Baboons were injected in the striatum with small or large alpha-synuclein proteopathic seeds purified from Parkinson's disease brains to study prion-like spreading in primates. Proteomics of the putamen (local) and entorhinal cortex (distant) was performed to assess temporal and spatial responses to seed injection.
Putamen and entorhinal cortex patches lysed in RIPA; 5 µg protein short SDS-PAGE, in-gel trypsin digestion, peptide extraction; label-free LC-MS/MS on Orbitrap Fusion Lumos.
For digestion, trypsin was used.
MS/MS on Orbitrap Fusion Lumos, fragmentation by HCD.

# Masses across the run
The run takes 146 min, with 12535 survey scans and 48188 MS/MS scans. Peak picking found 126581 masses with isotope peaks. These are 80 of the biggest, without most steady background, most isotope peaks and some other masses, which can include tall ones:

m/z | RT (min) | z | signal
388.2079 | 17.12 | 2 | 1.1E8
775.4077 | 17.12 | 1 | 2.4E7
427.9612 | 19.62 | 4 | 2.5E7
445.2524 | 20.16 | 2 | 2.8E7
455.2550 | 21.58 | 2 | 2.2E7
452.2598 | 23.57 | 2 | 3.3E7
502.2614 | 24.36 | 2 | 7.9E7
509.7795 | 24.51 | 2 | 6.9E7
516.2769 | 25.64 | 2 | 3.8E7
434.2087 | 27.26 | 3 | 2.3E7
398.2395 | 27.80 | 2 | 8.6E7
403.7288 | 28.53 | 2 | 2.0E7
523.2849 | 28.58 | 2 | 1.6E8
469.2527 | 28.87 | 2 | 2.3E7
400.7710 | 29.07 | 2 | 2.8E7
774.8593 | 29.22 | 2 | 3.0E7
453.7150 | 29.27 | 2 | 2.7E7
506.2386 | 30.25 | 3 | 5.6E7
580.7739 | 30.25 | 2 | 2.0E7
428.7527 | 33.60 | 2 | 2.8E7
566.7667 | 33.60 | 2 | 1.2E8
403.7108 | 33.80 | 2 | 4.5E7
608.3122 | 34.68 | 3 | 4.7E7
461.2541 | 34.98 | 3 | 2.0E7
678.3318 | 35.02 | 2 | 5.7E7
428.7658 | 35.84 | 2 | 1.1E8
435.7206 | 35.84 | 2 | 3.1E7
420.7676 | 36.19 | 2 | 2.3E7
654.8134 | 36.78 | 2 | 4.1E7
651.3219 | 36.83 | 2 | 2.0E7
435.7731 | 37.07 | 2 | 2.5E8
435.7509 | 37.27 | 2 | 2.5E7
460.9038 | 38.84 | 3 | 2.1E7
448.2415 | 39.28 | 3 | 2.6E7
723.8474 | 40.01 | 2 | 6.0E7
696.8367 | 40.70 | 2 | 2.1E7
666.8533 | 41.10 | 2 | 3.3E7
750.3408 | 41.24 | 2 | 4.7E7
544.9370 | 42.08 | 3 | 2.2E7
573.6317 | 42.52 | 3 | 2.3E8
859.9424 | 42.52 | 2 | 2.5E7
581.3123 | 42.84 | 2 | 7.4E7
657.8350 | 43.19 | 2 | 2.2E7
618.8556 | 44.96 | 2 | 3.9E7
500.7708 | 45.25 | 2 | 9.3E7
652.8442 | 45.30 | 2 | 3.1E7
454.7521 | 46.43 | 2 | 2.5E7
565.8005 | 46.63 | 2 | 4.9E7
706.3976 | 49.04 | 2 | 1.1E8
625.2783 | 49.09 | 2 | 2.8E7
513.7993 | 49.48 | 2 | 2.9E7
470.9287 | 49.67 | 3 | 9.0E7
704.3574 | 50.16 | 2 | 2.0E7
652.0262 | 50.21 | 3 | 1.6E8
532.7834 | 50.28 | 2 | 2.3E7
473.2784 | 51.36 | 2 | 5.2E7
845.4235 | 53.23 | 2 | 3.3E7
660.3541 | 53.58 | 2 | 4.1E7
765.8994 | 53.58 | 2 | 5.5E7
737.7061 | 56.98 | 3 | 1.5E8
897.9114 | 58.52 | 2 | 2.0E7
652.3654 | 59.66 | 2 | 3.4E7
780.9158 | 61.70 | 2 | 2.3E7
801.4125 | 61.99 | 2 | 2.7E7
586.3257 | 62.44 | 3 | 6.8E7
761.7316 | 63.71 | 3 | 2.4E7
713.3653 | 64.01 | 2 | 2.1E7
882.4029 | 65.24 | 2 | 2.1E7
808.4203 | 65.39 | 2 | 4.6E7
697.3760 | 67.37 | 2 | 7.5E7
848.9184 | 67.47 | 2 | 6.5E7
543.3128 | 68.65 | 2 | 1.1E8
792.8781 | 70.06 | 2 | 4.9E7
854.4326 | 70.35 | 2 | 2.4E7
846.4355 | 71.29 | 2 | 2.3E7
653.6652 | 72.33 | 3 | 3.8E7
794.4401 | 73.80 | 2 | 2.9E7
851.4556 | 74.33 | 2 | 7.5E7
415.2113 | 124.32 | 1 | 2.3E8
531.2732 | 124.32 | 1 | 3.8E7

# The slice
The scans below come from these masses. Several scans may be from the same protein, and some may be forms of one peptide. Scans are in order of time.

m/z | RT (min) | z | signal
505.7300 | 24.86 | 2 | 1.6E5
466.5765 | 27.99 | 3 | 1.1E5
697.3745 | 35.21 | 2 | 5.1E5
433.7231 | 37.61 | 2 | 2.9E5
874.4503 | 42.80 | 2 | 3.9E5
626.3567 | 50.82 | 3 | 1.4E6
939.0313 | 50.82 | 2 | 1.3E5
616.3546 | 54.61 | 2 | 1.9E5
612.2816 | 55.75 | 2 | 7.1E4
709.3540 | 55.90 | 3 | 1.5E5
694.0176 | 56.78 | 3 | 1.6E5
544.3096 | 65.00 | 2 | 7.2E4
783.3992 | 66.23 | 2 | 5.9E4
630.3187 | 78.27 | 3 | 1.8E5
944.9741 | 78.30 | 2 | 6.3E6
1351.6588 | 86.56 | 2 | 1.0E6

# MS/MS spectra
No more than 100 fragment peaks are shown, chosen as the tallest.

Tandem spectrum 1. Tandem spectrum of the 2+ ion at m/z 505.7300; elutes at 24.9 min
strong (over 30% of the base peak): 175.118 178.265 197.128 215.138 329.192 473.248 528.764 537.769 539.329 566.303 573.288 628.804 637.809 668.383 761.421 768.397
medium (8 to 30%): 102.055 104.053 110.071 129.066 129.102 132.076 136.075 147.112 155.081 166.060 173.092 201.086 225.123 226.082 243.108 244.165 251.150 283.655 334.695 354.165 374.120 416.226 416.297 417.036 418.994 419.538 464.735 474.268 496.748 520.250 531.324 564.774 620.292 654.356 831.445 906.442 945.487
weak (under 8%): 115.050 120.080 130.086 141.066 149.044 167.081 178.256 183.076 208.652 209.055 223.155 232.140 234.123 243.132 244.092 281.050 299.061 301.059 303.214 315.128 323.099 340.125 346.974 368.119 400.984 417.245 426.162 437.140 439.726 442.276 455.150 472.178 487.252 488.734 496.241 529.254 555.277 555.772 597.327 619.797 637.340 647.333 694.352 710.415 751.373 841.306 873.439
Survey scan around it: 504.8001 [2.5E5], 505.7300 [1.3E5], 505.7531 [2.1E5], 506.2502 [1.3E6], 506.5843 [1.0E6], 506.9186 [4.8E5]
Leading candidate: [Gln->pyro-Glu]-QMMAPHNAK
Assignment confidence: 0.90
Other contenders: none close
Protein: ATP synthase subunit a (ATP6, K9MVJ5, Papio anubis)
Peak annotations:
  104.053 imm(M)
  110.071 imm(H)
  129.102 y1-H2O
  130.086 y1-NH3
  147.112 y1
  283.655 y5^2
  374.120 b3
  566.303 y5
  637.340 y6
Looks chimeric with: NQNDPLPGR, 2+, precursor 505.75. Ions: y1 175.118, y2 232.140, b2 243.108, y3 329.192, y4 442.276, b4 472.178, y5 539.329, y6 654.356, y7 768.397

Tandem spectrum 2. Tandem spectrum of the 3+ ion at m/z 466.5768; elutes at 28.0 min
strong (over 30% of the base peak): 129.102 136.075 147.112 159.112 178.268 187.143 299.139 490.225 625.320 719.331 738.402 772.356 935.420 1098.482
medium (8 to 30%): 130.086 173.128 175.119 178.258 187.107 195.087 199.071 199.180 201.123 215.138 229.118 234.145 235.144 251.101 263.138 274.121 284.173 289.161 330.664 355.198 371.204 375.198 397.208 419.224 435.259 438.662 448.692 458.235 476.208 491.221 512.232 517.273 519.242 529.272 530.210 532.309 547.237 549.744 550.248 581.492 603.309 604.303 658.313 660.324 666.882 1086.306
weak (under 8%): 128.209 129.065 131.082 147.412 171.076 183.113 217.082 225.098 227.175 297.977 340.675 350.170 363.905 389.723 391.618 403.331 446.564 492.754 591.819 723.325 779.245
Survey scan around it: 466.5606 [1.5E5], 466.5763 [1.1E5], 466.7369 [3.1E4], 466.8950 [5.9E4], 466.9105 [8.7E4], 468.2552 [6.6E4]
Leading candidate: TNHGHILLDYSK
Assignment confidence: 0.99
Other contenders: none close
Protein: Glucose-6-phosphate isomerase (GPI, A0A2I3NEH6, Papio anubis)
Peak annotations:
  129.102 y1-H2O
  130.086 y1-NH3
  136.075 imm(Y)
  147.112 y1
  199.071 b2-NH3
  234.145 y2
  274.121 b5^2
  330.664 b6^2
  397.208 y3
  492.754 b9-NH3^2
  512.232 y4
  519.242 a5
  530.210 b5-NH3
  547.237 b5
  591.819 y10^2
  625.320 y5
  660.324 b6
  738.402 y6

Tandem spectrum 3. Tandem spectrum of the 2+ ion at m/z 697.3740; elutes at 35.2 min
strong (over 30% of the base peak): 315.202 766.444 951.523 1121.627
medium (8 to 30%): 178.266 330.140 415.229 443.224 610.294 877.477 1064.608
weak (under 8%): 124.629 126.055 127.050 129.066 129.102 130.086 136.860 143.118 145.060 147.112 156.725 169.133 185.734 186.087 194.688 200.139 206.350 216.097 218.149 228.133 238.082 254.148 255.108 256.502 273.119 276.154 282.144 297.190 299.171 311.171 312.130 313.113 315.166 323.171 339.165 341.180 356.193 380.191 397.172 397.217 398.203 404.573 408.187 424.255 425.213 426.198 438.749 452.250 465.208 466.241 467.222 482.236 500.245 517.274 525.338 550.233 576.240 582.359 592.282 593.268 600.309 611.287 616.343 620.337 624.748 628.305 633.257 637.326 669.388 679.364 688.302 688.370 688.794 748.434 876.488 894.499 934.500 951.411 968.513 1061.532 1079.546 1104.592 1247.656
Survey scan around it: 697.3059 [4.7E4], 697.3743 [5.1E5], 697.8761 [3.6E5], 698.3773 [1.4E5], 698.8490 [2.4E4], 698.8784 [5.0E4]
Leading candidate: GSQGLGQPSGPLPAK
Assignment confidence: 0.99
Other contenders: none close
Protein: Zinc finger piccolo-type domain-containing protein (A0A8I5N092, Papio anubis)
Peak annotations:
  127.050 b2-H2O
  129.102 y1-H2O
  130.086 y1-NH3
  145.060 b2
  147.112 y1
  186.087 internal QG
  200.139 y2-H2O
  216.097 internal SQ
  218.149 y2
  228.133 internal GLG
  255.108 b3-H2O
  273.119 b3
  297.190 y3-H2O
  299.171 internal QGL
  312.130 b4-H2O
  313.113 b4-NH3
  315.202 y3
  330.140 b4
  339.165 internal PSGP
  356.193 internal QGLG
  415.229 a5
  425.213 b5-H2O
  426.198 b5-NH3
  438.749 y9-H2O^2
  443.224 b5
  452.250 internal PSGPL
  482.236 b6-H2O
  500.245 b6
  525.338 y5
  582.359 y6
  600.309 a7
  610.294 b7-H2O
  616.343 y13-H2O^2
  628.305 b7
  669.388 y7
  688.370 precursor-H2O^2
  748.434 y8-H2O
  766.444 y8
  876.488 y9-H2O
  877.477 y9-NH3
  894.499 y9
  934.500 y10-NH3
  951.523 y10
  1061.532 b12-H2O
  1064.608 y11
  1079.546 b12
  1104.592 y12-NH3
  1121.627 y12

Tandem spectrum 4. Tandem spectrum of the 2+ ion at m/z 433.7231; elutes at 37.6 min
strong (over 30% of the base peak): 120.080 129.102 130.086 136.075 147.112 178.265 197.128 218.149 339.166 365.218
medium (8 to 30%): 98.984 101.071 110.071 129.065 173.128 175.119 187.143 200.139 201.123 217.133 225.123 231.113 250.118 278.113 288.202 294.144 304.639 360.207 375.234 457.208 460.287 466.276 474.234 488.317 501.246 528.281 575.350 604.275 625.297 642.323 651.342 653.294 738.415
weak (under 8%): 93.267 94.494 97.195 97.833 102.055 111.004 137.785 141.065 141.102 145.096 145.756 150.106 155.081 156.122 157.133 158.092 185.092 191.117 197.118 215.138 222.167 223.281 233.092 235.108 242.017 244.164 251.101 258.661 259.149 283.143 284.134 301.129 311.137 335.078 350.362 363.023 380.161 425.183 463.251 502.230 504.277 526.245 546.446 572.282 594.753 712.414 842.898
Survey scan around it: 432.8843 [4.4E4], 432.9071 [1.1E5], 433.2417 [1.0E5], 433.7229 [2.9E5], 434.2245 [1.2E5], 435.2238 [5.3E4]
Leading candidate: no reliable match

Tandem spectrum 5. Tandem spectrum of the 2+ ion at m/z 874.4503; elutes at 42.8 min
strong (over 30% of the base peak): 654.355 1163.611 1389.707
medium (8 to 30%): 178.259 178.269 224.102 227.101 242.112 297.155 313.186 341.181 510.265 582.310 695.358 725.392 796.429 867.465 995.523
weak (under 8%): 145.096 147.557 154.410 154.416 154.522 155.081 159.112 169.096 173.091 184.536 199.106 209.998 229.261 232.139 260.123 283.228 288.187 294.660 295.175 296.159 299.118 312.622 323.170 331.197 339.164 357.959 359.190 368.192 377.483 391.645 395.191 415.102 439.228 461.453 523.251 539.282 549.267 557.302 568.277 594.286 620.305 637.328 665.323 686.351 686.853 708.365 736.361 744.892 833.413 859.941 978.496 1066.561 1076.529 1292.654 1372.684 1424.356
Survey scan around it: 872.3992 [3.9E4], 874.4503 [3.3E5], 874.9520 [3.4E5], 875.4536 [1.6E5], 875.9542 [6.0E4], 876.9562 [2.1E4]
Leading candidate: ATSVPEPAQAAAPPEVGR
Assignment confidence: 0.99
Other contenders: none close
Protein: Zinc finger piccolo-type domain-containing protein (A0A8I5N092, Papio anubis)
Peak annotations:
  145.096 a2
  155.081 b2-H2O
  169.096 internal PA
  173.091 b2
  199.106 internal PE-CO
  227.101 internal PE
  232.139 y2
  242.112 b3-H2O
  260.123 b3
  297.155 internal PAQ
  331.197 a4
  341.181 b4-H2O
  359.190 b4
  368.192 internal PAQA
  395.191 internal PEPA
  439.228 internal PAQAA
  510.265 internal PAQAAA
  523.251 internal PEPAQ
  557.302 y5
  582.310 y12^2
  594.286 internal PEPAQA
  637.328 y6-NH3
  654.355 y6
  686.351 y14-H2O^2
  686.853 y14-H2O^2 iso1
  695.358 y14^2
  708.365 y7-NH3
  725.392 y7
  744.892 y15^2
  796.429 y8
  867.465 y9
  978.496 y10-NH3
  995.523 y10
  1066.561 y11
  1076.529 b12-H2O
  1163.611 y12
  1292.654 y13
  1372.684 y14-NH3
  1389.707 y14

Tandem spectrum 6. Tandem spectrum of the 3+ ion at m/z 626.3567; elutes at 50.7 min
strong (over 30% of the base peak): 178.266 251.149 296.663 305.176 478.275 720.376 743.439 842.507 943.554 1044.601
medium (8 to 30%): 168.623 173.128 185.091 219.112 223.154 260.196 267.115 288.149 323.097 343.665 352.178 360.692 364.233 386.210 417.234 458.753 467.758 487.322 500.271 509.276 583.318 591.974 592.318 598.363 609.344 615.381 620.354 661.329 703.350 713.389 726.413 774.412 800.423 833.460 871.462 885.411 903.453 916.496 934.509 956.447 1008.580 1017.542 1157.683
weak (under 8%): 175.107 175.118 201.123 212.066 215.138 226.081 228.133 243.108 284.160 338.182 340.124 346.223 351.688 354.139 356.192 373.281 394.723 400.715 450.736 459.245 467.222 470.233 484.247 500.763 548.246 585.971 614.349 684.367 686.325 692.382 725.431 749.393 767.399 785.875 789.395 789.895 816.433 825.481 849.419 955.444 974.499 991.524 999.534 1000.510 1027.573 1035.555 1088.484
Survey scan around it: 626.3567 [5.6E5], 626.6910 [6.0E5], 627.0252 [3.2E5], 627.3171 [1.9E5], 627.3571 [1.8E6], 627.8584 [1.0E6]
Leading candidate: HLINNQLTTVQQNLIK
Assignment confidence: 0.99
Other contenders: none close
Protein: ATP synthase subunit a (ATP6, K9MVJ5, Papio anubis)
Peak annotations:
  173.128 internal TV-CO
  201.123 internal TV
  215.138 internal LT
  223.154 a2
  228.133 internal IN
  243.108 internal NQ
  251.149 b2
  260.196 y2
  288.149 b5-NH3^2
  296.663 b5^2
  346.223 b3-H2O
  351.688 b6-H2O^2
  352.178 b6-NH3^2
  356.192 internal NQL
  360.692 b6^2
  364.233 b3
  373.281 y3
  417.234 b7^2
  458.753 b8-H2O^2
  459.245 b8-NH3^2
  467.758 b8^2
  470.233 internal INNQ
  478.275 b4
  484.247 internal QQNL
  487.322 y4
  509.276 b9-H2O^2
  592.318 b5
  615.381 y5
  620.354 precursor-H2O^3
  692.382 a6
  703.350 b6-NH3
  720.376 b6
  726.413 y6-NH3
  743.439 y6
  800.423 b14-H2O^2
  816.433 b7-NH3
  825.481 y7-NH3
  833.460 b7
  842.507 y7
  916.496 b8-H2O
  934.509 b8
  943.554 y8
  1017.542 b9-H2O
  1027.573 y9-NH3
  1035.555 b9
  1044.601 y9
  1157.683 y10

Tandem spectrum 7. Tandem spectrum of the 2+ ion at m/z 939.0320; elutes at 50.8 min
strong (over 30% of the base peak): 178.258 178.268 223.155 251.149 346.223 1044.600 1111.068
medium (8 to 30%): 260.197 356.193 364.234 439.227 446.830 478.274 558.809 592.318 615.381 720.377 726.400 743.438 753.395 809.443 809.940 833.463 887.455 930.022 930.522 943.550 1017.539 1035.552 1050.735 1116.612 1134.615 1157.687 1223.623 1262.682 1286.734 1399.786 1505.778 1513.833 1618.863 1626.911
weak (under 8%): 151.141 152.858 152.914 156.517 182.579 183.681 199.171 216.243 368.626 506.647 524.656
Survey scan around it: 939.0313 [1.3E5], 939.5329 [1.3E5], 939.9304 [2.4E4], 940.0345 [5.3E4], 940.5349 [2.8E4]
The same neutral mass as scan 6, at another charge and at about the same time. The peaks in common include scan 6's b7, b9, y2, y5, y6, y8, y9 and y10.
Leading candidate: HLINNQLTTVQQNLIK
Assignment confidence: 0.99
Other contenders: none close
Protein: ATP synthase subunit a (ATP6, K9MVJ5, Papio anubis)
Peak annotations:
  223.155 a2
  251.149 b2
  260.197 y2
  346.223 b3-H2O
  356.193 internal NQL
  364.234 b3
  478.274 b4
  558.809 b10-H2O^2
  592.318 b5
  615.381 y5
  720.377 b6
  743.438 y6
  809.443 b14^2
  809.940 b14^2 iso1
  833.463 b7
  930.022 precursor-H2O^2
  930.522 precursor-NH3^2
  943.550 y8
  1017.539 b9-H2O
  1035.552 b9
  1044.600 y9
  1116.612 b10-H2O
  1134.615 b10
  1157.687 y10
  1262.682 b11
  1399.786 y12
  1513.833 y13
  1626.911 y14

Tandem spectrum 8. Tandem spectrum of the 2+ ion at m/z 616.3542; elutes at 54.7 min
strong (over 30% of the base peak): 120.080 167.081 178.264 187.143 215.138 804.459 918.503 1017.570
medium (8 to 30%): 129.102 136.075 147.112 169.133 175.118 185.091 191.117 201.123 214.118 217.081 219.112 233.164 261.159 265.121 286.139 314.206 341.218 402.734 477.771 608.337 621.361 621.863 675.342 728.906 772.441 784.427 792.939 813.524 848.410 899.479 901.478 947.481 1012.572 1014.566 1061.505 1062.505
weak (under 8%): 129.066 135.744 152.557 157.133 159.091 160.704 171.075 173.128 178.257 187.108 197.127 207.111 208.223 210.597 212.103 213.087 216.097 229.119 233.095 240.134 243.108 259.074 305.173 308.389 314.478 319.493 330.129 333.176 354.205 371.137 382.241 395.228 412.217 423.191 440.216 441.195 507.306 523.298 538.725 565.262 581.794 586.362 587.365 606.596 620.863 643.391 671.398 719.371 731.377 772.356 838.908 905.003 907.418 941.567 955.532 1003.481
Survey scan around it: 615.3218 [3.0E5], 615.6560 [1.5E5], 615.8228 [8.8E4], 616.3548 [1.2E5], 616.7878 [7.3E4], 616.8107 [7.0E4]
Leading candidate: TLVNPVNVTFK
Assignment confidence: 0.99
Other contenders: none close
Protein: Acyl-protein thioesterase 1 (A0A096MTJ3, Papio anubis)
Peak annotations:
  120.080 imm(F)
  129.102 y1-H2O
  147.112 y1
  187.143 a2
  197.127 b2-H2O
  215.138 b2
  314.206 b3
  354.205 y6^2
  395.228 y3
  402.734 y7^2
  608.337 y5
  804.459 y7
  901.478 y8-NH3
  918.503 y8
  1017.570 y9
Looks chimeric with: ADVVESWIGEK, 2+, precursor 616.81. Ions: b3 286.139, y3 333.176, y6 719.371, y7 848.410, y8 947.481

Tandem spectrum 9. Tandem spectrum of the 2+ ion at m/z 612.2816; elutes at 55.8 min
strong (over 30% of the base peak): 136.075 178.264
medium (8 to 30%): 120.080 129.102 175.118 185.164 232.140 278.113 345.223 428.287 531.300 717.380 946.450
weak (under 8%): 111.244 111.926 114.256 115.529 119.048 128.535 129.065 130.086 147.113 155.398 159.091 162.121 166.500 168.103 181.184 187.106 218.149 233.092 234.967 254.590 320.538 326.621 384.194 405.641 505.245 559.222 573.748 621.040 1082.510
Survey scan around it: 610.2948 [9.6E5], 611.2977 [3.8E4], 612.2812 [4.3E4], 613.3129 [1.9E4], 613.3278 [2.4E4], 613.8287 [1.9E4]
Leading candidate: YNNDWWIGR
Assignment confidence: 0.99
Other contenders: none close
Protein: Voltage-dependent L-type calcium channel subunit beta-4 (CACNB4, A0A2I3M9B2, Papio anubis)
Peak annotations:
  136.075 imm(Y)
  159.091 imm(W)
  175.118 y1
  232.140 y2
  278.113 b2
  345.223 y3
  531.300 y4
  717.380 y5
  946.450 y7

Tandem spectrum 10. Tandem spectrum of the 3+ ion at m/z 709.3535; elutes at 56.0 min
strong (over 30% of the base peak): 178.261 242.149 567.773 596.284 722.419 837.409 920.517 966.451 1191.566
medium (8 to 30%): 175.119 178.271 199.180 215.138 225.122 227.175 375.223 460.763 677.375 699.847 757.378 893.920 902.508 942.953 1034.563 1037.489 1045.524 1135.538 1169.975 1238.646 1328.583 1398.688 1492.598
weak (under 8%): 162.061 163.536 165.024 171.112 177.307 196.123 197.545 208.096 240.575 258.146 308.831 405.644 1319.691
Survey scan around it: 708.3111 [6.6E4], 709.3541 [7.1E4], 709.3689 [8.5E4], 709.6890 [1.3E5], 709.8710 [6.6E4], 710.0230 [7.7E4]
Leading candidate: LQVC[Carbamidomethyl]NLC[Carbamidomethyl]GFNPTPHLVEK
Assignment confidence: 0.90
Other contenders: none close
Protein: Zinc finger piccolo-type domain-containing protein (A0A8I5N092, Papio anubis)
Peak annotations:
  225.122 b2-NH3
  242.149 b2
  258.146 y2-H2O
  375.223 y3
  460.763 y8^2
  699.847 y12^2
  722.419 y6
  902.508 y8-H2O
  920.517 y8
  942.953 y16^2
  1034.563 y9
  1238.646 y11
  1398.688 y12

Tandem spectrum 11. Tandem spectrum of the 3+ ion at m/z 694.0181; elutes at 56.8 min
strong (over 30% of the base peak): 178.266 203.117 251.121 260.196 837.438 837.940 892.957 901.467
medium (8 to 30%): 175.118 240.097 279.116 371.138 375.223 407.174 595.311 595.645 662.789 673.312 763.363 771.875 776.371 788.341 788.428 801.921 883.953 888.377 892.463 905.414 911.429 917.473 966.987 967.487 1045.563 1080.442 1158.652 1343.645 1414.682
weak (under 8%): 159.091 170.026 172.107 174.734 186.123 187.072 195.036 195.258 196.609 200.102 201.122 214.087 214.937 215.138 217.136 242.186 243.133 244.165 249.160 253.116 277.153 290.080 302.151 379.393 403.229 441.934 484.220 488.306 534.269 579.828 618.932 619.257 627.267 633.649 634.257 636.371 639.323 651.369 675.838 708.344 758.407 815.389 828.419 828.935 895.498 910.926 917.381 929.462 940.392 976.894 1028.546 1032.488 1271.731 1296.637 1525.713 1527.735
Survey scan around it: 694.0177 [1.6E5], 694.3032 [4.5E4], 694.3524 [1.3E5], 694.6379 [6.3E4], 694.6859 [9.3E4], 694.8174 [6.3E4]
Leading candidate: FMQASEDLLKEHYIDLK
Assignment confidence: 0.99
Other contenders: none close
Protein: a variant or close relative of Nucleoside diphosphate kinase (NME2, A0A096P4M5, Papio anubis)
Peak annotations:
  172.107 internal QA-CO
  200.102 internal QA
  242.186 y2-H2O
  249.160 internal YI-CO
  251.121 a2
  260.196 y2
  277.153 internal YI
  279.116 b2
  375.223 y3
  407.174 b3
  488.306 y4
  579.828 y9^2
  636.371 y10^2
  651.369 y5
  758.407 y12^2
  788.428 y6
  801.921 y13^2
  837.438 y14^2
  837.940 y14^2 iso1
  892.463 y15-H2O^2
  892.957 y15-NH3^2
  901.467 y15^2
  910.926 b15^2
  911.429 b15^2 iso1
  917.473 y7
  966.987 y16^2
  967.487 y16^2 iso1
  1028.546 y8-NH3
  1045.563 y8
  1158.652 y9
  1271.731 y10

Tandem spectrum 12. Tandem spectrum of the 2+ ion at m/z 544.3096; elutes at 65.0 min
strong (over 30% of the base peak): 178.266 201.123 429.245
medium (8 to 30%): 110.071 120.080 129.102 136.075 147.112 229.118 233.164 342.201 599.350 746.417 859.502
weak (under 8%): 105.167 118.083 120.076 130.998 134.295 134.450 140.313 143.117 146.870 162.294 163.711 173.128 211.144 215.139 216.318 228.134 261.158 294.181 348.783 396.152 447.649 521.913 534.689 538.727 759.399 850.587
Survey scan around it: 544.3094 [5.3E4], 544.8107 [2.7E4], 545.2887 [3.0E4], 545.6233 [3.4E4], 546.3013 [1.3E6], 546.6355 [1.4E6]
Leading candidate: DILFGIPANK
Assignment confidence: 0.99
Other contenders: none close
Protein: DLG associated protein 1 (DLGAP1, A0A2I3MFY8, Papio anubis)
Peak annotations:
  120.080 imm(F)
  129.102 y1-H2O
  147.112 y1
  201.123 a2
  211.144 internal IP
  229.118 b2
  261.158 y2
  342.201 b3
  429.245 y4
  599.350 y6
  746.417 y7
  859.502 y8

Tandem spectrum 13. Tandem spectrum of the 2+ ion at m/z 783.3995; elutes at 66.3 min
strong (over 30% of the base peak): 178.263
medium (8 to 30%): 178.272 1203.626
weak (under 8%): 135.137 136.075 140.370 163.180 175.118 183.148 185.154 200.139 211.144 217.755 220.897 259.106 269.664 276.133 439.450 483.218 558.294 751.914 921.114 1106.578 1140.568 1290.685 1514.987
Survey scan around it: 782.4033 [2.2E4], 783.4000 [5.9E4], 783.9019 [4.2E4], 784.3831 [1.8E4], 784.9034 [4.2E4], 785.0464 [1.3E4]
Leading candidate: FQSPAGTEALFELR
Assignment confidence: 0.90
Other contenders: none close
Protein: Alpha-1-B glycoprotein (A1BG, A0A8I5R6C6, Papio anubis)
Peak annotations:
  175.118 y1
  259.106 b2-NH3
  276.133 b2
  1106.578 y10
  1203.626 y11

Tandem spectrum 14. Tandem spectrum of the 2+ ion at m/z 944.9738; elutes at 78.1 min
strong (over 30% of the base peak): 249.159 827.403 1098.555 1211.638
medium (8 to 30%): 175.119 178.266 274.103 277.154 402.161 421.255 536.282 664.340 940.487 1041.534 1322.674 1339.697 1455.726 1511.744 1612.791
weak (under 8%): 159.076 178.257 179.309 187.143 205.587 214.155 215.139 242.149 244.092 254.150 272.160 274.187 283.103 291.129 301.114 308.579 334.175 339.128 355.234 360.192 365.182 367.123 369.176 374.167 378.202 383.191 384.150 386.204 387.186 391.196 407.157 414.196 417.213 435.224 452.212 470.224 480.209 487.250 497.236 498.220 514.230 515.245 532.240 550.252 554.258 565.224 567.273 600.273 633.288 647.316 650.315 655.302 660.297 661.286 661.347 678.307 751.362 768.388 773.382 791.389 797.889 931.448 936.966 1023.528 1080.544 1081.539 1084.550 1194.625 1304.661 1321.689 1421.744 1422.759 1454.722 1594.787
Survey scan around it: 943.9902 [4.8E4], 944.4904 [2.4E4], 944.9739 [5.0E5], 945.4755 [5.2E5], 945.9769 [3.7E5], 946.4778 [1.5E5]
Leading candidate: YITGDQLGTLYQDFVR
Assignment confidence: 0.99
Other contenders: none close
Protein: phosphopyruvate hydratase (ENO2, A0A096MTX5, Papio anubis)
Peak annotations:
  159.076 internal TG
  175.119 y1
  187.143 internal IT-CO
  214.155 internal QL-CO
  215.139 internal IT
  242.149 internal QL
  244.092 internal DQ
  249.159 a2
  254.150 internal ITG-H2O
  272.160 internal ITG
  274.103 internal TGD
  274.187 y2
  277.154 b2
  301.114 internal GDQ
  360.192 b3-H2O
  378.202 b3
  387.186 internal ITGD
  402.161 internal TGDQ
  407.157 internal YQD
  414.196 internal GDQL
  417.213 b4-H2O
  421.255 y3
  435.224 b4
  532.240 b5-H2O
  536.282 y4
  550.252 b5
  647.316 y5-NH3
  650.315 a6
  660.297 b6-H2O
  661.286 b6-NH3
  661.347 y11-H2O^2
  664.340 y5
  678.307 b6
  773.382 b7-H2O
  791.389 b7
  797.889 y14-H2O^2
  827.403 y6
  931.448 b9-H2O
  940.487 y7
  1023.528 y8-H2O
  1041.534 y8
  1080.544 y9-H2O
  1081.539 y9-H2O iso1
  1098.555 y9
  1211.638 y10
  1321.689 y11-H2O
  1322.674 y11-NH3
  1339.697 y11
  1454.722 y12
  1455.726 y12 iso1
  1511.744 y13
  1594.787 y14-H2O
  1612.791 y14

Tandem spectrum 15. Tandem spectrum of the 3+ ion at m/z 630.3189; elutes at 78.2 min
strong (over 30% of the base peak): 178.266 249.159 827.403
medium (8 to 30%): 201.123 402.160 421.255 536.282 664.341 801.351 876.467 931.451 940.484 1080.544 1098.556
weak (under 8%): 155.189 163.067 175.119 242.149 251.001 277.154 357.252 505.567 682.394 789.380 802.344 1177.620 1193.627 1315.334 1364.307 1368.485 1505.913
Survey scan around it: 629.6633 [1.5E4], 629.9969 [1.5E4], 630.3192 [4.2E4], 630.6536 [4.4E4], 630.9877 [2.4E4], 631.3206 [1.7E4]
Same neutral mass as scan 14, at another charge and at about the same time. The peaks in common include that scan's b2, y1, y3, y4, y5, y6, y7 and y9.
Leading candidate: YITGDQLGTLYQDFVR
Assignment confidence: 0.99
Other contenders: none close
Protein: phosphopyruvate hydratase (ENO2, A0A096MTX5, Papio anubis)
Peak annotations:
  175.119 y1
  242.149 internal QL
  249.159 a2
  277.154 b2
  402.160 internal TGDQ
  421.255 y3
  536.282 y4
  664.341 y5
  827.403 y6
  931.451 b9-H2O
  940.484 y7
  1080.544 y9-H2O
  1098.556 y9
  1193.627 y10-H2O

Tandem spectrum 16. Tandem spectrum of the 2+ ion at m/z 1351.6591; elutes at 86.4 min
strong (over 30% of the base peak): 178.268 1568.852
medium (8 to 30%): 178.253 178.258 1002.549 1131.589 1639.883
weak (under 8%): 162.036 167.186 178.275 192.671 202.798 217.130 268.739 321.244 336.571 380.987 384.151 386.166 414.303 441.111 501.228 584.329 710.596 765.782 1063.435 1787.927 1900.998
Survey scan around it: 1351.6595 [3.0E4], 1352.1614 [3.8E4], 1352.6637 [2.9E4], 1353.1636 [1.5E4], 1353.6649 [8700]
Leading candidate: DATNVGDEGGFAPNILENSEALELVK
Assignment confidence: 0.60
Other contenders: other (0.40)
Protein: phosphopyruvate hydratase (ENO2, A0A096MTX5, Papio anubis), if the peptide is right
Peak annotations:
  384.151 b4-H2O
  386.166 internal NVGD
  501.228 b5
  1002.549 y9
  1063.435 b11
  1131.589 y10
  1568.852 y14
  1639.883 y15
  1900.998 y18

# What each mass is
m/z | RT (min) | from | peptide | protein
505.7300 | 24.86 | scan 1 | [Gln->pyro-Glu]-QMMAPHNAK | ATP6
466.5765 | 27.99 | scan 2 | TNHGHILLDYSK | GPI
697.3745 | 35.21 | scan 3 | GSQGLGQPSGPLPAK | Zinc finger piccolo-type domain-containing protein (A0A8I5N092)
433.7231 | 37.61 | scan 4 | unknown | -
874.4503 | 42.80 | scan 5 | ATSVPEPAQAAAPPEVGR | Zinc finger piccolo-type domain-containing protein (A0A8I5N092)
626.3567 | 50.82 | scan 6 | HLINNQLTTVQQNLIK | ATP6
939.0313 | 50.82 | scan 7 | HLINNQLTTVQQNLIK | ATP6
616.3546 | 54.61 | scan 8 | TLVNPVNVTFK | Acyl-protein thioesterase 1 (A0A096MTJ3)
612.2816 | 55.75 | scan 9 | YNNDWWIGR | CACNB4
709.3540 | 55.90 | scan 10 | LQVC[Carbamidomethyl]NLC[Carbamidomethyl]GFNPTPHLVEK | Zinc finger piccolo-type domain-containing protein (A0A8I5N092)
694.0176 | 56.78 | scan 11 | FMQASEDLLKEHYIDLK | a variant or close relative of NME2
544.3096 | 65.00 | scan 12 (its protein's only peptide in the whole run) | DILFGIPANK | DLGAP1 (rests on one peptide)
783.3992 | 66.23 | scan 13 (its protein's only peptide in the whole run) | FQSPAGTEALFELR | A1BG (rests on one peptide)
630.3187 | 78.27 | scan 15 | YITGDQLGTLYQDFVR | ENO2
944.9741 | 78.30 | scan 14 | YITGDQLGTLYQDFVR | ENO2
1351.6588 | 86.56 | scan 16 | DATNVGDEGGFAPNILENSEALELVK (uncertain) | ENO2, if the peptide is right

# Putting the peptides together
- Scans 1, 6 and 7: 2 peptides of ATP synthase subunit a (ATP6, K9MVJ5, Papio anubis). These scans cover residues 36-51 and 56-64 of its 226 residues.
- Scans 3, 5 and 10: 3 peptides of Zinc finger piccolo-type domain-containing protein (A0A8I5N092, Papio anubis). These scans cover residues 63-80, 269-286 and 336-350 of its 440 residues.